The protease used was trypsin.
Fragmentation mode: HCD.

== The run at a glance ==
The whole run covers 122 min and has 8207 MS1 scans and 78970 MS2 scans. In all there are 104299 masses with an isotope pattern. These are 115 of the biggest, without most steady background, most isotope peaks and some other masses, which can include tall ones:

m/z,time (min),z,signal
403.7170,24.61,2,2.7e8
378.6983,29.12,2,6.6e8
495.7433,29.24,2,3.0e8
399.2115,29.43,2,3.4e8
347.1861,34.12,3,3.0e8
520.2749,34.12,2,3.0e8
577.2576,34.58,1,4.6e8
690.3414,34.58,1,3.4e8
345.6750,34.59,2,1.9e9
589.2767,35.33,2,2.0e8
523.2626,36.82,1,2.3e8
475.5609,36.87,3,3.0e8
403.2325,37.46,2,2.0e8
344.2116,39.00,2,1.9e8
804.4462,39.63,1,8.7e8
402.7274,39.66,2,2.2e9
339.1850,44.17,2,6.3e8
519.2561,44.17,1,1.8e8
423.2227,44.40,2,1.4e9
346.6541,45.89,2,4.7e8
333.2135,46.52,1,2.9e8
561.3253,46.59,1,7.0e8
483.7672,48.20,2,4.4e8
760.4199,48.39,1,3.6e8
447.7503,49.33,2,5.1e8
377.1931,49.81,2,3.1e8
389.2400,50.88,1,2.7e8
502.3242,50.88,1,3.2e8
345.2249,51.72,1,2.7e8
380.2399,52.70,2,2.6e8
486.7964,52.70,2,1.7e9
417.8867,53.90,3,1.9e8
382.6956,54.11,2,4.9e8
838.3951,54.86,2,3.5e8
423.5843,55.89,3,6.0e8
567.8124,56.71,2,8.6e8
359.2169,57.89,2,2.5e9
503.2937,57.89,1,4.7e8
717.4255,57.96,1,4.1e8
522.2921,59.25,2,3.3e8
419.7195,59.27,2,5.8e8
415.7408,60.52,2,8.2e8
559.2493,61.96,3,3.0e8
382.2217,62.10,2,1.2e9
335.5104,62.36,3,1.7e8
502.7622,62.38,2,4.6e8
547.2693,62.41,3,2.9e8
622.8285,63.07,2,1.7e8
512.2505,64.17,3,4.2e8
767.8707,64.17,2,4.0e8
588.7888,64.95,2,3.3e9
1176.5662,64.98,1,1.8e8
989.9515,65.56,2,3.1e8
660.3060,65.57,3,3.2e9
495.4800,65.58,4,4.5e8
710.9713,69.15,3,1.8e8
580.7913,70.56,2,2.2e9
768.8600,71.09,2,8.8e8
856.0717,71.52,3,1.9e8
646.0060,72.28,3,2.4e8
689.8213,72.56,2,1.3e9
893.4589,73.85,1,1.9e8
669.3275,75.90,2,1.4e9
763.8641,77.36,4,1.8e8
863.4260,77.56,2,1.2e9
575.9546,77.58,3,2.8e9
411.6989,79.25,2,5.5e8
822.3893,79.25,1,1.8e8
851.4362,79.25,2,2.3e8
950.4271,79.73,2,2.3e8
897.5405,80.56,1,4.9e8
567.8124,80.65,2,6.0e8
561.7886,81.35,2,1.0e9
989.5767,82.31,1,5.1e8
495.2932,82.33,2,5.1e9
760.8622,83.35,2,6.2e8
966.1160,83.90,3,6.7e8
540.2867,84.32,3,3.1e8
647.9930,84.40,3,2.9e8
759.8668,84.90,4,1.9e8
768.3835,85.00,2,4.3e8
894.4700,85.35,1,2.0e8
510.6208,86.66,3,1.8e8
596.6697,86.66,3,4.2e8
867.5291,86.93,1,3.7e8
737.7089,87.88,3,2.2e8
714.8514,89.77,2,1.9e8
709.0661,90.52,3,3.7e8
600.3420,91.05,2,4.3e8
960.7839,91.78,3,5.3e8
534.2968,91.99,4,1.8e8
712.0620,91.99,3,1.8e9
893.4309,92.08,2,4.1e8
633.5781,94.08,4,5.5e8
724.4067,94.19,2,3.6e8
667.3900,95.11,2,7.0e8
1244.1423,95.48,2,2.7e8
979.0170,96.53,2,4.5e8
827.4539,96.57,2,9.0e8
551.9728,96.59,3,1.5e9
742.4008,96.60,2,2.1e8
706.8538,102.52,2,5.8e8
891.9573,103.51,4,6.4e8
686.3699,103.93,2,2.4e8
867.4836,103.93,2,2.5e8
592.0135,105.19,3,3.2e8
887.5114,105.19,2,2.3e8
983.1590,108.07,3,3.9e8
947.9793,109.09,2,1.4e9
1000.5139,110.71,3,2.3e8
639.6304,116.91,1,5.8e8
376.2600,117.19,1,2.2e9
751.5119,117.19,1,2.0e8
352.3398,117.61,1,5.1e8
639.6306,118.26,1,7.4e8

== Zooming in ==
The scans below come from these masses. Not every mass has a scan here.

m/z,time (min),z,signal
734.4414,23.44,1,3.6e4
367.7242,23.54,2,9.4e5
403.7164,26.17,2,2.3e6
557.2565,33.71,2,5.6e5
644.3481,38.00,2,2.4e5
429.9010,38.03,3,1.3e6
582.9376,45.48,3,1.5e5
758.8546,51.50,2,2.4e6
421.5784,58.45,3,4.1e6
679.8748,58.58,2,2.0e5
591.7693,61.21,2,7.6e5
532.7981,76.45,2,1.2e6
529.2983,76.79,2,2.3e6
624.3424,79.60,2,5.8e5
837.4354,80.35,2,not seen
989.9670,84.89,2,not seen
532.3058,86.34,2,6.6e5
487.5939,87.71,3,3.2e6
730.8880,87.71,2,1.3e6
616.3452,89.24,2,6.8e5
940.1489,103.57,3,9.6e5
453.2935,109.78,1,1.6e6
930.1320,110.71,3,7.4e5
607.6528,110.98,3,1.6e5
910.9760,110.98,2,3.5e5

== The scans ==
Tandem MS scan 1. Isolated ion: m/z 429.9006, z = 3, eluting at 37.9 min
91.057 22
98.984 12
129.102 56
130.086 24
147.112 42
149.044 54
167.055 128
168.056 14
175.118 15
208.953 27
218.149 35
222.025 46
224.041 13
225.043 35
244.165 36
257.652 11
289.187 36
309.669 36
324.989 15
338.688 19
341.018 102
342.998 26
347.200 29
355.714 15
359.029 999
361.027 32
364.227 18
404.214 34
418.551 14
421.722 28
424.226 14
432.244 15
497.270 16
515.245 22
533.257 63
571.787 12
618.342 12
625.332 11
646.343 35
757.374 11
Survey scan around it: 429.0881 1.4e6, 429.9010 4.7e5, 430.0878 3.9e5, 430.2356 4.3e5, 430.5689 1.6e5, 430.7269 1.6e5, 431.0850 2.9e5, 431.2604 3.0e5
Fragment ions:
129.102 b2++
130.086 y1-NH3
147.112 y1
218.149 y2
257.652 b4++
289.187 y3
404.214 y4
424.226 p-NH3+++
497.270 b4-NH3
515.245 y5-H2O
533.257 y5
571.787 y10-NH3++
625.332 b5-NH3
646.343 y6
757.374 y7-NH3
Plausible peptides: {"KKEQQLEDAAK": "confident, 99%"}

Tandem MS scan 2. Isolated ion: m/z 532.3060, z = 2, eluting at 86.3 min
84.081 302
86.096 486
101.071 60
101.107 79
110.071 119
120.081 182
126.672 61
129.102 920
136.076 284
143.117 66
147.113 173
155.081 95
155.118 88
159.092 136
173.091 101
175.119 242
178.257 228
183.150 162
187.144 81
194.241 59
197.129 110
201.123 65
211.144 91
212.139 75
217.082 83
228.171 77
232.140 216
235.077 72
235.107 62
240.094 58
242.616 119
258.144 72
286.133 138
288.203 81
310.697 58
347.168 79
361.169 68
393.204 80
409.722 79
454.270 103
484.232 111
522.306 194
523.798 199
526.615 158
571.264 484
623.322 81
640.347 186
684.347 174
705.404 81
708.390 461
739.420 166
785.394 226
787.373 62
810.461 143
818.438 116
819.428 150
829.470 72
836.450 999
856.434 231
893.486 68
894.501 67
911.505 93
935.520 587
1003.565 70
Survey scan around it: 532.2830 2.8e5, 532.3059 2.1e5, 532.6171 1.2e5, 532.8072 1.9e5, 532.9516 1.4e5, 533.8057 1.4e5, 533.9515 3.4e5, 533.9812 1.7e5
Fragment ions:
84.081 immonium K-NH3
86.096 immonium L/I
101.071 immonium Q
101.107 a1
120.081 immonium F
159.092 immonium W
175.119 y1
211.144 b2-NH3
228.171 b2
288.203 y2
409.722 y6-H2O++
522.306 y4
523.798 p-NH3++
708.390 y5
818.438 y6-H2O
819.428 y6-NH3
836.450 y6
935.520 y7
Plausible peptides: {"KVQWSFLR": "confident, 99%"}

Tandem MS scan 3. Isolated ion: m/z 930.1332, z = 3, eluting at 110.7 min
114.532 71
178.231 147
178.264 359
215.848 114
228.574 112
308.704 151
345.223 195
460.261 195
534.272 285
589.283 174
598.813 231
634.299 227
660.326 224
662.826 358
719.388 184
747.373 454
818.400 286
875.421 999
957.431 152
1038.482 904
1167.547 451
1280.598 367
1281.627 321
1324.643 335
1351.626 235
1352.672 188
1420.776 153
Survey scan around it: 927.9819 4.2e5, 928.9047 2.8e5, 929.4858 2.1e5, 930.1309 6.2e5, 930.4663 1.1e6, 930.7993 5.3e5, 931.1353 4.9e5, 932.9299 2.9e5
Fragment ions:
345.223 y3
589.283 y5
660.326 y6
747.373 y7
818.400 y8
875.421 y9
1038.482 y10
1167.547 y11
1280.598 y12
1281.627 y26++
1324.643 b14
1351.626 y13
Plausible peptides: {"IIGPNAGEMIAEAGLALEYGASAEDVAR": "probable, 90%"}

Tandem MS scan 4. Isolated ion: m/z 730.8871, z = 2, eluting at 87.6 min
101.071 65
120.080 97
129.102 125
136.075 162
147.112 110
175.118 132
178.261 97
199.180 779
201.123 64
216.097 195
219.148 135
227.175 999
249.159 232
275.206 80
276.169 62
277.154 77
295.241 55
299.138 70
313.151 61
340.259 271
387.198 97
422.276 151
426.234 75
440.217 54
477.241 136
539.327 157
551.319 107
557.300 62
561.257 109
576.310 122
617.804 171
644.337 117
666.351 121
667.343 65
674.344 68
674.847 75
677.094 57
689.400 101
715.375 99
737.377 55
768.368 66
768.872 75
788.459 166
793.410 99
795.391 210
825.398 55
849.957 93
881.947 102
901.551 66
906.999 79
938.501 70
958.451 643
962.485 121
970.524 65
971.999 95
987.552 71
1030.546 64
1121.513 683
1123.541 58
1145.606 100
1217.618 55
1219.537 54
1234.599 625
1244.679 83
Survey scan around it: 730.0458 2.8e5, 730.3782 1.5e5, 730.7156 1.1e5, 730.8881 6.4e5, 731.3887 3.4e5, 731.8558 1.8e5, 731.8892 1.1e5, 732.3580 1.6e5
Fragment ions:
120.080 immonium F
129.102 y1-H2O
136.075 immonium Y
147.112 y1
199.180 a2
227.175 b2
249.159 internal-LY-CO
275.206 y2
276.169 internal-FK
277.154 internal-LY
340.259 b3
422.276 y3
440.217 internal-LYY
551.319 y4
561.257 y8++
617.804 y9++
666.351 y5
674.344 y10++
674.847 y10++ 13C
795.391 y6
958.451 y7
1121.513 y8
1234.599 y9
Plausible peptides: {"LLLYYEDEFKK": "confident, 99%"}

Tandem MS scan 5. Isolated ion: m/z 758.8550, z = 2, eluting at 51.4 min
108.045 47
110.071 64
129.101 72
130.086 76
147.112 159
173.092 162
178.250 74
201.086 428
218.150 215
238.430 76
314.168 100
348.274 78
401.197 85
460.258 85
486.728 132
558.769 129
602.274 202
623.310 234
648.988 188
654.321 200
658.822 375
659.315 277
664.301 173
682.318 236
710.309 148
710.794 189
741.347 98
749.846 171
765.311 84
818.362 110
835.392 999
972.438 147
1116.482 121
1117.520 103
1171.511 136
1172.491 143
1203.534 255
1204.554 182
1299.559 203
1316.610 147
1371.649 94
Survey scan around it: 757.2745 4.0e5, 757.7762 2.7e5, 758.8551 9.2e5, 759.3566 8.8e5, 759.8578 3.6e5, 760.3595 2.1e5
Fragment ions: none
Plausible peptides: no confident match

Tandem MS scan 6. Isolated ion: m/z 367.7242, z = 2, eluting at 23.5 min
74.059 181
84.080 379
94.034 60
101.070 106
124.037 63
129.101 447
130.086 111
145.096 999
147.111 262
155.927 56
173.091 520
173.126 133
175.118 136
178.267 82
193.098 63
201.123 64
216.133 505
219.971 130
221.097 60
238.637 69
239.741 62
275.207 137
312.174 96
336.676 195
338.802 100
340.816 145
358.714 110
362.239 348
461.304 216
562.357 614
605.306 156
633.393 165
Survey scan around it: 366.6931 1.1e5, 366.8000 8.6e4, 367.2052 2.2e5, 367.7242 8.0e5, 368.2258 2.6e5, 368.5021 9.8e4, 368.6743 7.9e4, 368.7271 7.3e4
Fragment ions:
74.059 a1
84.080 immonium K-NH3
129.101 y1-H2O
130.086 y1-NH3
145.096 a2
147.111 y1
173.091 b2
201.123 internal-TV
216.133 internal-SK
275.207 y2
358.714 p-H2O++
362.239 y3
461.304 y4
562.357 y5
633.393 y6
Plausible peptides: {"TATVSKK": "confident, 99%"}

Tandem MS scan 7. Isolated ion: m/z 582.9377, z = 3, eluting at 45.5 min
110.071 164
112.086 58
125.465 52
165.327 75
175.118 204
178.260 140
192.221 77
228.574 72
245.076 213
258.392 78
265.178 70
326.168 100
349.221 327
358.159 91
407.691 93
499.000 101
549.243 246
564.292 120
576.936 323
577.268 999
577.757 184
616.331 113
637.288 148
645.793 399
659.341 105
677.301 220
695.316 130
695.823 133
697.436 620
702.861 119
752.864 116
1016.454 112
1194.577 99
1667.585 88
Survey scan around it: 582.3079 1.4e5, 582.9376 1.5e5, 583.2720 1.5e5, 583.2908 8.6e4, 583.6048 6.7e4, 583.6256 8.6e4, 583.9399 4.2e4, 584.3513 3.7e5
Fragment ions:
110.071 immonium H
112.086 immonium R-NH3
175.118 y1
245.076 b2
358.159 b3
407.691 y6++
549.243 y4
576.936 p-H2O+++
577.268 y9++
637.288 y10-NH3++
645.793 y10++
677.301 y5
695.316 y11++
695.823 y11++ 13C
1016.454 y8
Plausible peptides: {"EDIVHHTTHQAC[+71.0371]ER": "probable, 90%"}

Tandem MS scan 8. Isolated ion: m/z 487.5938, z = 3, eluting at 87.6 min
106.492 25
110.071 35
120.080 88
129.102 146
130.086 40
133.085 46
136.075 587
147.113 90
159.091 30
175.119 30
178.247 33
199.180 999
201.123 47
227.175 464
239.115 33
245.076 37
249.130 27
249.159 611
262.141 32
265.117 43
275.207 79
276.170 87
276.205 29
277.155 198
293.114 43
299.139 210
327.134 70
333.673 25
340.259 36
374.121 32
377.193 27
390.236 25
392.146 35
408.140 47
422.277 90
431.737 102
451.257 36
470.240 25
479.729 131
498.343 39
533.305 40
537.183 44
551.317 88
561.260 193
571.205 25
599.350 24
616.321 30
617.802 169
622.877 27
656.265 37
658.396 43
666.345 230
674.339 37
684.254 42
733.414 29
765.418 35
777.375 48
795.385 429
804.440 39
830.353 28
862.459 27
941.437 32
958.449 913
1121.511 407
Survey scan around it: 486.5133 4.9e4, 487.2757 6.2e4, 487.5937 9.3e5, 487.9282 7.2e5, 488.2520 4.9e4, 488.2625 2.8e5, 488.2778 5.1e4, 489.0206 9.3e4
Same neutral mass as scan 4, at another charge and at about the same time. Shared peaks include that scan's y4, y5, y6, y7, y8, y8++, y9++ and y10++.
Fragment ions:
120.080 immonium F
129.102 y1-H2O
130.086 y1-NH3
136.075 immonium Y
147.113 y1
199.180 a2
227.175 b2
245.076 internal-ED
249.159 internal-LY-CO
265.117 internal-YE-CO
275.207 y2
276.170 internal-FK
277.155 internal-LY
293.114 internal-YE
299.139 internal-YY-CO
327.134 internal-YY
333.673 y5++
340.259 b3
374.121 internal-EDE
390.236 internal-LLY
392.146 internal-DEF
408.140 internal-YED
422.277 y3
479.729 y7++
533.305 y4-H2O
537.183 internal-YEDE
551.317 y4
561.260 y8++
571.205 internal-YYED
617.802 y9++
666.345 y5
674.339 y10++
777.375 y6-H2O
795.385 y6
958.449 y7
1121.511 y8
Plausible peptides: {"LLLYYEDEFKK": "confident, 99%"}

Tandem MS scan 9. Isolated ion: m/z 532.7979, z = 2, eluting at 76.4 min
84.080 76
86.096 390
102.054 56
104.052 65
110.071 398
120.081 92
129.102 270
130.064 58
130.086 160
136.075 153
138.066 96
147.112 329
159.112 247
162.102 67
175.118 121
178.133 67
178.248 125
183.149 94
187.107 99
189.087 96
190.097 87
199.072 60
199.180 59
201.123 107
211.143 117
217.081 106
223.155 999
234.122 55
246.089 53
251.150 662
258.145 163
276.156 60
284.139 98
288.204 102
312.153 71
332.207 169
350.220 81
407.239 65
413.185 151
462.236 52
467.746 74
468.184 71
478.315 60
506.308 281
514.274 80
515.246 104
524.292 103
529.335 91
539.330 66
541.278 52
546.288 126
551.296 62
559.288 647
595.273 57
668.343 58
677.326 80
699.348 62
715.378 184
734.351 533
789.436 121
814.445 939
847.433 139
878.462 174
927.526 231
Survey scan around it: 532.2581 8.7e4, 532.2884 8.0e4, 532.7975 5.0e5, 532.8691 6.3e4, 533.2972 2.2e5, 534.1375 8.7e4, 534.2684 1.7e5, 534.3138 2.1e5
Fragment ions:
84.080 immonium K-NH3
86.096 immonium L/I
102.054 immonium E
110.071 immonium H
129.102 y1-H2O
130.086 y1-NH3
147.112 y1
223.155 a2
251.150 b2
258.145 y2-H2O
276.156 y2
284.139 internal-PW
332.207 b3-H2O
350.220 b3
407.239 b4
413.185 internal-PWE
462.236 y3
478.315 a5
506.308 b5
524.292 p-NH3++
541.278 y4-H2O
559.288 y4
715.378 y6
789.436 b7
814.445 y7
927.526 y8
Plausible peptides: {"HIVGVPWEK": "confident, 99%"}

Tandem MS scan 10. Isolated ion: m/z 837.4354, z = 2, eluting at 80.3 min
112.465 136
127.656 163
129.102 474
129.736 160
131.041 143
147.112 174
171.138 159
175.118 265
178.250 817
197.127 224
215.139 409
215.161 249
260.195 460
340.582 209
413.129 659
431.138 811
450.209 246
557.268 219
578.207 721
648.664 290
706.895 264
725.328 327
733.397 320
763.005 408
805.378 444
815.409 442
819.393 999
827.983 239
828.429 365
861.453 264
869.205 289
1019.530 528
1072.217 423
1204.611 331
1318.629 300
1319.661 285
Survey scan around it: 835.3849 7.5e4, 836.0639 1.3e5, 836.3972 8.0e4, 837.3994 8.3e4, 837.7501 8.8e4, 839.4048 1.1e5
Fragment ions:
175.118 y1
215.139 a2
450.209 y3
725.328 b7-NH3
733.397 y6
828.429 p-H2O++
861.453 y7
1019.530 y9
1204.611 y11
1318.629 y12
Plausible peptides: {"ELLNGQSAQGIITC[+71.0371]R": "probable, 90%"}

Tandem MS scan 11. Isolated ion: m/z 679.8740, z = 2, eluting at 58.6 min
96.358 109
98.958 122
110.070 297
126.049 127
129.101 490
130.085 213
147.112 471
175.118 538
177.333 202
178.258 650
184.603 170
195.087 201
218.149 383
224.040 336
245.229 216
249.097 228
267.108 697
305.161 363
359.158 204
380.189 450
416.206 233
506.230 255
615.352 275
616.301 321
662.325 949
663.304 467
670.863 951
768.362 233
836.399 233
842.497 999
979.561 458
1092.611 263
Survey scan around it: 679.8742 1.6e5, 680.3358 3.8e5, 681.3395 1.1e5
Fragment ions:
110.070 immonium H
129.101 y1-H2O
130.085 y1-NH3
147.112 y1
218.149 y2
249.097 b2-H2O
267.108 b2
380.189 b3
615.352 y11++
670.863 p-H2O++
842.497 y8
979.561 y9
Plausible peptides: {"EHIHPIITEAAK": "confident, 99%"}

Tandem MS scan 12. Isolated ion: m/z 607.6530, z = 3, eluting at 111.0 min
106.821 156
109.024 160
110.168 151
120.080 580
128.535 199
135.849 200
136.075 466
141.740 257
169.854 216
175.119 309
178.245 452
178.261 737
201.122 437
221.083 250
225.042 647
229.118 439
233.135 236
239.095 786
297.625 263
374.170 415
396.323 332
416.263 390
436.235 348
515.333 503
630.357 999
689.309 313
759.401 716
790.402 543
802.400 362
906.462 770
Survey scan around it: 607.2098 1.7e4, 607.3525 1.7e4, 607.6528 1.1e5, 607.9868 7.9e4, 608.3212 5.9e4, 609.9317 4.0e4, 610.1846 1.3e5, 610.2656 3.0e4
Fragment ions:
120.080 immonium F
175.119 y1
201.122 a2
229.118 b2
374.170 internal-PFE
416.263 y3
515.333 y4
630.357 y5
689.309 b6
759.401 y6
802.400 b7
906.462 y7
Plausible peptides: {"IDPFESLLFEDVLQR": "confident, 99%"}

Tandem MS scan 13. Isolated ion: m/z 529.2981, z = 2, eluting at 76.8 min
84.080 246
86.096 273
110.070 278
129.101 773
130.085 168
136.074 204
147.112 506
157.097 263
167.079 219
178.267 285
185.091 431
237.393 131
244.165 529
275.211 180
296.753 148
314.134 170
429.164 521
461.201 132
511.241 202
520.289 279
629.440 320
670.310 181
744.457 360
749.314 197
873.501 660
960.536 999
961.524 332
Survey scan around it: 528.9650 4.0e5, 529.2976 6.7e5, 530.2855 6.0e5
Fragment ions:
84.080 immonium K-NH3
86.096 immonium L/I
129.101 y1-H2O
130.085 y1-NH3
147.112 y1
157.097 a2
167.079 b2-H2O
185.091 b2
275.211 y2
314.134 b3
429.164 b4
520.289 p-H2O++
629.440 y6
670.310 b7
744.457 y7
873.501 y8
960.536 y9
Plausible peptides: {"PSEDVAALKK": "confident, 99%"}

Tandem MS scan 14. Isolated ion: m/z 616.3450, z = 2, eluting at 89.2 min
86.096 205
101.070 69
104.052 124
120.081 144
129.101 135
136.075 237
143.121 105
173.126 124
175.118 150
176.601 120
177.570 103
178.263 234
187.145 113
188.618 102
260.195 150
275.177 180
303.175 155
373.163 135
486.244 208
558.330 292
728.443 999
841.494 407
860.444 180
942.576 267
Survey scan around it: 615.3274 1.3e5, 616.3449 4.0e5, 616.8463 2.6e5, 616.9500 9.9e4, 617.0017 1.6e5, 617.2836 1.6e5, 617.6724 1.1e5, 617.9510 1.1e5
Fragment ions:
86.096 immonium L/I
104.052 immonium M
175.118 y1
303.175 y3
486.244 b5-H2O
558.330 y6
728.443 y8
942.576 y10
Plausible peptides: {"GTMTLIGGVVAGR": "probable, 90%"}

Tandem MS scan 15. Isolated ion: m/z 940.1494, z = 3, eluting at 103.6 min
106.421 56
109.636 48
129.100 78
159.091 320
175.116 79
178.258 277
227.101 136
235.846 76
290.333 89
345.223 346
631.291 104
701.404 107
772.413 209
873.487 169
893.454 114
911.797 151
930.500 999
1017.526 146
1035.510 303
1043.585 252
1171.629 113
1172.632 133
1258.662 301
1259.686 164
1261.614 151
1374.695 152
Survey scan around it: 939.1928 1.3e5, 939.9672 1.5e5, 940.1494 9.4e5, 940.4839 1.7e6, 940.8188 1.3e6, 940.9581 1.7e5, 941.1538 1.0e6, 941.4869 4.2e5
Fragment ions:
159.091 immonium W
175.116 y1
227.101 internal-PE
345.223 y3
701.404 y6
873.487 y8
930.500 y9
1035.510 b10
1043.585 y10
1171.629 y11
1172.632 y11 13C
1258.662 y12
1261.614 b12
1374.695 b13
Plausible peptides: {"AASYADKINTPELWSQIGTAQLDGLR": "probable, 90%"}

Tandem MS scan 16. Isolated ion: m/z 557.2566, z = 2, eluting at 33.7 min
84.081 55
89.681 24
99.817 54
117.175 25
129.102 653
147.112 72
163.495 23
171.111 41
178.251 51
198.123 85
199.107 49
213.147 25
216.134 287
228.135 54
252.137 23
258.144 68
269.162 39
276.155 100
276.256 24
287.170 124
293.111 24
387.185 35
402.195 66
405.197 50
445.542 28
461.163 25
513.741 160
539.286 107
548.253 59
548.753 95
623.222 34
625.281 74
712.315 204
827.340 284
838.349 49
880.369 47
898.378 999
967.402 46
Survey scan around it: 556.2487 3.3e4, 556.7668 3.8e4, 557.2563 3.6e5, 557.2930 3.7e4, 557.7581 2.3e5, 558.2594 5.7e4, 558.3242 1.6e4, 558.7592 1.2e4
Fragment ions:
84.081 immonium K-NH3
129.102 y1-H2O
147.112 y1
198.123 b2-H2O
199.107 b2-NH3
216.134 b2
258.144 y2-H2O
269.162 b3-H2O
276.155 y2
287.170 b3
293.111 internal-YE
387.185 y3-H2O
402.195 b4
405.197 y3
513.741 y9++
548.253 p-H2O++
625.281 y5
712.315 y6
827.340 y7
838.349 b8
880.369 y8-H2O
898.378 y8
967.402 b9
Plausible peptides: {"SKADSGYEEK": "confident, 99%"}

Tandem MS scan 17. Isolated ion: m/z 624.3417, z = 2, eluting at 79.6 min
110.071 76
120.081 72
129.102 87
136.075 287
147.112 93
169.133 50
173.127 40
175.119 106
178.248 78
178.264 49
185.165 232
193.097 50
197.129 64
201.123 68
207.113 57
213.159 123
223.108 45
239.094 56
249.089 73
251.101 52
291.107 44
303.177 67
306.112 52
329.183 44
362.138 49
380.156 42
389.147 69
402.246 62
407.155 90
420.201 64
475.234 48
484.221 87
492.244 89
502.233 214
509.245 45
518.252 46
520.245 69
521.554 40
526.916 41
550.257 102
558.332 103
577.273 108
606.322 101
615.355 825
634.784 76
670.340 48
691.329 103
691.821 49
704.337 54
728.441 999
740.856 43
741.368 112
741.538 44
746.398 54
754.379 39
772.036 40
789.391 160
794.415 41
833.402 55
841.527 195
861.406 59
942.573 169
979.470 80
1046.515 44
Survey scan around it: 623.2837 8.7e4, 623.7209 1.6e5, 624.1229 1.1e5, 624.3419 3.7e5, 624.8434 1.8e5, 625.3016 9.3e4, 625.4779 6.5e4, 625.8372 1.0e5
Compared with scan 14, the neutral mass is about 15.99 Da heavier. Recurring here: that scan's y1, y3, y6, y8 and y10.
Fragment ions:
175.119 y1
249.089 internal-TM[Oxidation]
303.177 y3
306.112 b3
389.147 b4-H2O
402.246 y4
407.155 b4
502.233 b5-H2O
520.245 b5
558.332 y6
615.355 y7
728.441 y8
841.527 y9
942.573 y10
Plausible peptides: {"GTM[Oxidation]TLIGGVVAGR": "confident, 99%"}

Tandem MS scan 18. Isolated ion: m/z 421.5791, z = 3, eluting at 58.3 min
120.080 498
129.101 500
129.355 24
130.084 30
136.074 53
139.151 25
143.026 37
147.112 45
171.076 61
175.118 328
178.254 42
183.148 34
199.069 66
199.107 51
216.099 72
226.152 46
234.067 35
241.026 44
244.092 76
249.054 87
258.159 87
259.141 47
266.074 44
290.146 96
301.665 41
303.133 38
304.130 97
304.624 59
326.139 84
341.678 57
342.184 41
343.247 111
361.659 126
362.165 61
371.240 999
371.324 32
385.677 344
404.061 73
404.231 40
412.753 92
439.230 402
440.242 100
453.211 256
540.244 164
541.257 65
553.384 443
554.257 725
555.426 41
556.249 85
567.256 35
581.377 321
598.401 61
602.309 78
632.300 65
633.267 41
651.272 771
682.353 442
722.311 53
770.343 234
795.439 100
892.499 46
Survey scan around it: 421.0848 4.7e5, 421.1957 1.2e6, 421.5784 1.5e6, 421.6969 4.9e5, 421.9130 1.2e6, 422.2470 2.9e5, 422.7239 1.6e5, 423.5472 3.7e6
Fragment ions:
136.074 immonium Y
175.118 y1
258.159 b2
259.141 y2-NH3
341.678 y5++
343.247 a3
371.240 b3
412.753 b7++
439.230 y3
553.384 a5
554.257 y4
581.377 b5
682.353 y5
795.439 y6
892.499 y7
Plausible peptides: {"RTLPLKDYTR": "confident, 99%"}

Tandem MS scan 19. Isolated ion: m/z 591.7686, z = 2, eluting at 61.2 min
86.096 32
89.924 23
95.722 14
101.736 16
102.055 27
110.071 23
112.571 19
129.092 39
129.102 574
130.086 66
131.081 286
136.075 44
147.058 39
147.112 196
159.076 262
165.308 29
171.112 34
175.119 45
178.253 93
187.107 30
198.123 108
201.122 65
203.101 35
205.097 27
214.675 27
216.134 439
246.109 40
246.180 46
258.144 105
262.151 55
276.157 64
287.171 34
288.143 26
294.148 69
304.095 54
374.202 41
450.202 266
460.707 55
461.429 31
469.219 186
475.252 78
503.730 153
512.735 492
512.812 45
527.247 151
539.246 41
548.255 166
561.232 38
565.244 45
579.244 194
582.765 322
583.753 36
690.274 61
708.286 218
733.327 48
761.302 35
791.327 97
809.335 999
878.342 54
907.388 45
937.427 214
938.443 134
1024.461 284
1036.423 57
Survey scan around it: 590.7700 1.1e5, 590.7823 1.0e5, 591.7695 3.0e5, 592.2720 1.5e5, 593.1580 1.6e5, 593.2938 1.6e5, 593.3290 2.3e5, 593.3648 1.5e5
Fragment ions:
102.055 immonium E
129.102 y1-H2O
130.086 y1-NH3
131.081 a2
147.112 y1
159.076 b2
198.123 internal-SK-H2O
216.134 internal-SK
246.109 b3
258.144 y2-H2O
276.157 y2
287.171 internal-ASK
304.095 internal-EC[+71.0371]
374.202 b4
450.202 y3
460.707 y7-NH3++
469.219 y7++
475.252 b5
503.730 y8-H2O++
512.735 y8++
539.246 y9-H2O++
548.255 y9++
561.232 y4-H2O
579.244 y4
582.765 p-H2O++
690.274 y5-H2O
708.286 y5
733.327 b7
791.327 y6-H2O
809.335 y6
907.388 b8
937.427 y7
1024.461 y8
1036.423 b9
Plausible peptides: {"SASKTEEC[+71.0371]EK": "probable, 90%"}

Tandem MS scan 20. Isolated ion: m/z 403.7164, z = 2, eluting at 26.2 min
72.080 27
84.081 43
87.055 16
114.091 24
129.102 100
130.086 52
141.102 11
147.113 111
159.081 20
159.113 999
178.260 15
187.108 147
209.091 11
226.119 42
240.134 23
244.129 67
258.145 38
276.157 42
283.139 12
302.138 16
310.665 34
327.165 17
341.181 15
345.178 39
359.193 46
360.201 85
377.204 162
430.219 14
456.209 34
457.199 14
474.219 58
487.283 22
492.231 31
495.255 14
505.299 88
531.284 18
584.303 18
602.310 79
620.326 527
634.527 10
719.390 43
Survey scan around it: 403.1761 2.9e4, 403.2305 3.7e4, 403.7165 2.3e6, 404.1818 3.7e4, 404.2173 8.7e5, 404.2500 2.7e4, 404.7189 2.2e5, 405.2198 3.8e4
Fragment ions:
72.080 immonium V
84.081 immonium K-NH3
129.102 y1-H2O
130.086 y1-NH3
147.113 y1
159.113 a2
187.108 b2
244.129 internal-DK
258.145 y2-H2O
276.157 y2
302.138 b3
310.665 y5++
327.165 internal-DKT-H2O
345.178 internal-DKT
359.193 y3-H2O
360.201 y6++
377.204 y3
474.219 internal-DKTE
487.283 y4-H2O
505.299 y4
531.284 b5
602.310 y5-H2O
620.326 y5
719.390 y6
Plausible peptides: {"SVDKTEK": "confident, 99%"}

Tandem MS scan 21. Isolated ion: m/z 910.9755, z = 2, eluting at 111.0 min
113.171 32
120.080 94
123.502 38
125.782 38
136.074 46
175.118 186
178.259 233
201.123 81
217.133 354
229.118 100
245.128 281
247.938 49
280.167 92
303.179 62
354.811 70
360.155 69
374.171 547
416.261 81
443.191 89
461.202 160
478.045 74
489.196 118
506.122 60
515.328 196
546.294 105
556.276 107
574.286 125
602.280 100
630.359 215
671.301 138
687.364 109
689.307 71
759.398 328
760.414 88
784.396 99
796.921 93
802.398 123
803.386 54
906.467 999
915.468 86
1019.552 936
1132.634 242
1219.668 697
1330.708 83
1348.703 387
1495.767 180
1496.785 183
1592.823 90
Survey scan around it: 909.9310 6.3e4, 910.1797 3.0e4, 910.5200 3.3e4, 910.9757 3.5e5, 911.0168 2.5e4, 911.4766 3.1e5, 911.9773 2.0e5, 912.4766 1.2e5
Same neutral mass as scan 12, in a different charge state and at about the same time. The peaks in common include scan 12's b6, b7, y1, y3, y4, y5, y6 and y7.
Fragment ions:
120.080 immonium F
175.118 y1
201.123 a2
217.133 internal-PF-CO
229.118 b2
245.128 internal-PF
303.179 y2
360.155 internal-DPF
374.171 internal-PFE
416.261 y3
461.202 internal-PFES
489.196 internal-DPFE
515.328 y4
574.286 a5
602.280 b5
630.359 y5
671.301 b6-H2O
689.307 b6
759.398 y6
784.396 b7-H2O
796.921 y13++
802.398 b7
906.467 y7
915.468 b8
1019.552 y8
1132.634 y9
1219.668 y10
1330.708 y11-H2O
1348.703 y11
1495.767 y12
1592.823 y13
Plausible peptides: {"IDPFESLLFEDVLQR": "confident, 99%"}

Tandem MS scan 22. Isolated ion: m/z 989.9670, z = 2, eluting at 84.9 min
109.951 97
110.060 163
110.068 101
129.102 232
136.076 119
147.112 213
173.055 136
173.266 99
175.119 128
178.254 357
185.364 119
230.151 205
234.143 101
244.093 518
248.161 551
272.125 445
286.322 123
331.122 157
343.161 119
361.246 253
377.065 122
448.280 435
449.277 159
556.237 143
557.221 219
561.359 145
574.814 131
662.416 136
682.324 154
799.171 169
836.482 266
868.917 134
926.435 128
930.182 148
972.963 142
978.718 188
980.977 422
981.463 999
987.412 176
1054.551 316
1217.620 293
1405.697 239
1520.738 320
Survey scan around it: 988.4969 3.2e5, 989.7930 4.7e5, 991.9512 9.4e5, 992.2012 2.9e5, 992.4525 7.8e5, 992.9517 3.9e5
Fragment ions:
129.102 y1-H2O
136.076 immonium Y
147.112 y1
230.151 y2-H2O
244.093 b2
248.161 y2
331.122 b3
361.246 y3
448.280 y4
556.237 b5-H2O
557.221 b5-NH3
561.359 y5
662.416 y6
836.482 y8
980.977 p-H2O++
981.463 p-NH3++
1054.551 y10
1217.620 y11
1405.697 y13
1520.738 y14
Plausible peptides: {"QDSKDSTYSMSSTLSLTK": "confident, 99%"}

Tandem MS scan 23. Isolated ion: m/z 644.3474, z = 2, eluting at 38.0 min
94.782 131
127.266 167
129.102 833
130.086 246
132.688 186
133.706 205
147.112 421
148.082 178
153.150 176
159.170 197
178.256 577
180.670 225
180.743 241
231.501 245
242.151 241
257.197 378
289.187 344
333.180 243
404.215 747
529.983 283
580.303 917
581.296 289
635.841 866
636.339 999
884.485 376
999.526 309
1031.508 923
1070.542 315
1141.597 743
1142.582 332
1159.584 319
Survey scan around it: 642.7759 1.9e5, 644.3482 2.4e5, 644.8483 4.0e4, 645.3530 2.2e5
Same neutral mass as scan 1, at another charge and at about the same time. Shared peaks include scan 1's y1, y3 and y4.
Fragment ions:
129.102 y1-H2O
130.086 y1-NH3
147.112 y1
242.151 internal-QL
257.197 b2
289.187 y3
404.215 y4
580.303 y10++
635.841 p-NH3++
636.339 p-NH3++ 13C
884.485 b7
999.526 b8
1031.508 y9
1070.542 b9
1141.597 b10
1142.582 y10-NH3
1159.584 y10
Plausible peptides: {"KKEQQLEDAAK": "confident, 99%"}

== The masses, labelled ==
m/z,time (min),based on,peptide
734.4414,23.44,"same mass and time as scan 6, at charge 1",TATVSKK
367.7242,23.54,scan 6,TATVSKK
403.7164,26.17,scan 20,SVDKTEK
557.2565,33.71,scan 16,SKADSGYEEK
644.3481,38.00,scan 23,KKEQQLEDAAK
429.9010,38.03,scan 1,KKEQQLEDAAK
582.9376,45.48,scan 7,EDIVHHTTHQAC[+71.0371]ER
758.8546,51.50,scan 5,not assigned
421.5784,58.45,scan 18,RTLPLKDYTR
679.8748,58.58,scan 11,EHIHPIITEAAK
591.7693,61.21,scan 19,SASKTEEC[+71.0371]EK
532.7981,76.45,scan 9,HIVGVPWEK
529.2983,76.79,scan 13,PSEDVAALKK
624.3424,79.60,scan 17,GTM[Oxidation]TLIGGVVAGR
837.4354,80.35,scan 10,ELLNGQSAQGIITC[+71.0371]R
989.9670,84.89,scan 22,QDSKDSTYSMSSTLSLTK
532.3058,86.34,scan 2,KVQWSFLR
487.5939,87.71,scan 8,LLLYYEDEFKK
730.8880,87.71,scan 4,LLLYYEDEFKK
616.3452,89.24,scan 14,GTMTLIGGVVAGR
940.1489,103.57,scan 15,AASYADKINTPELWSQIGTAQLDGLR
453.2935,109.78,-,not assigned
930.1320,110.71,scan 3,IIGPNAGEMIAEAGLALEYGASAEDVAR
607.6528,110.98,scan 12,IDPFESLLFEDVLQR
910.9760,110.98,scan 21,IDPFESLLFEDVLQR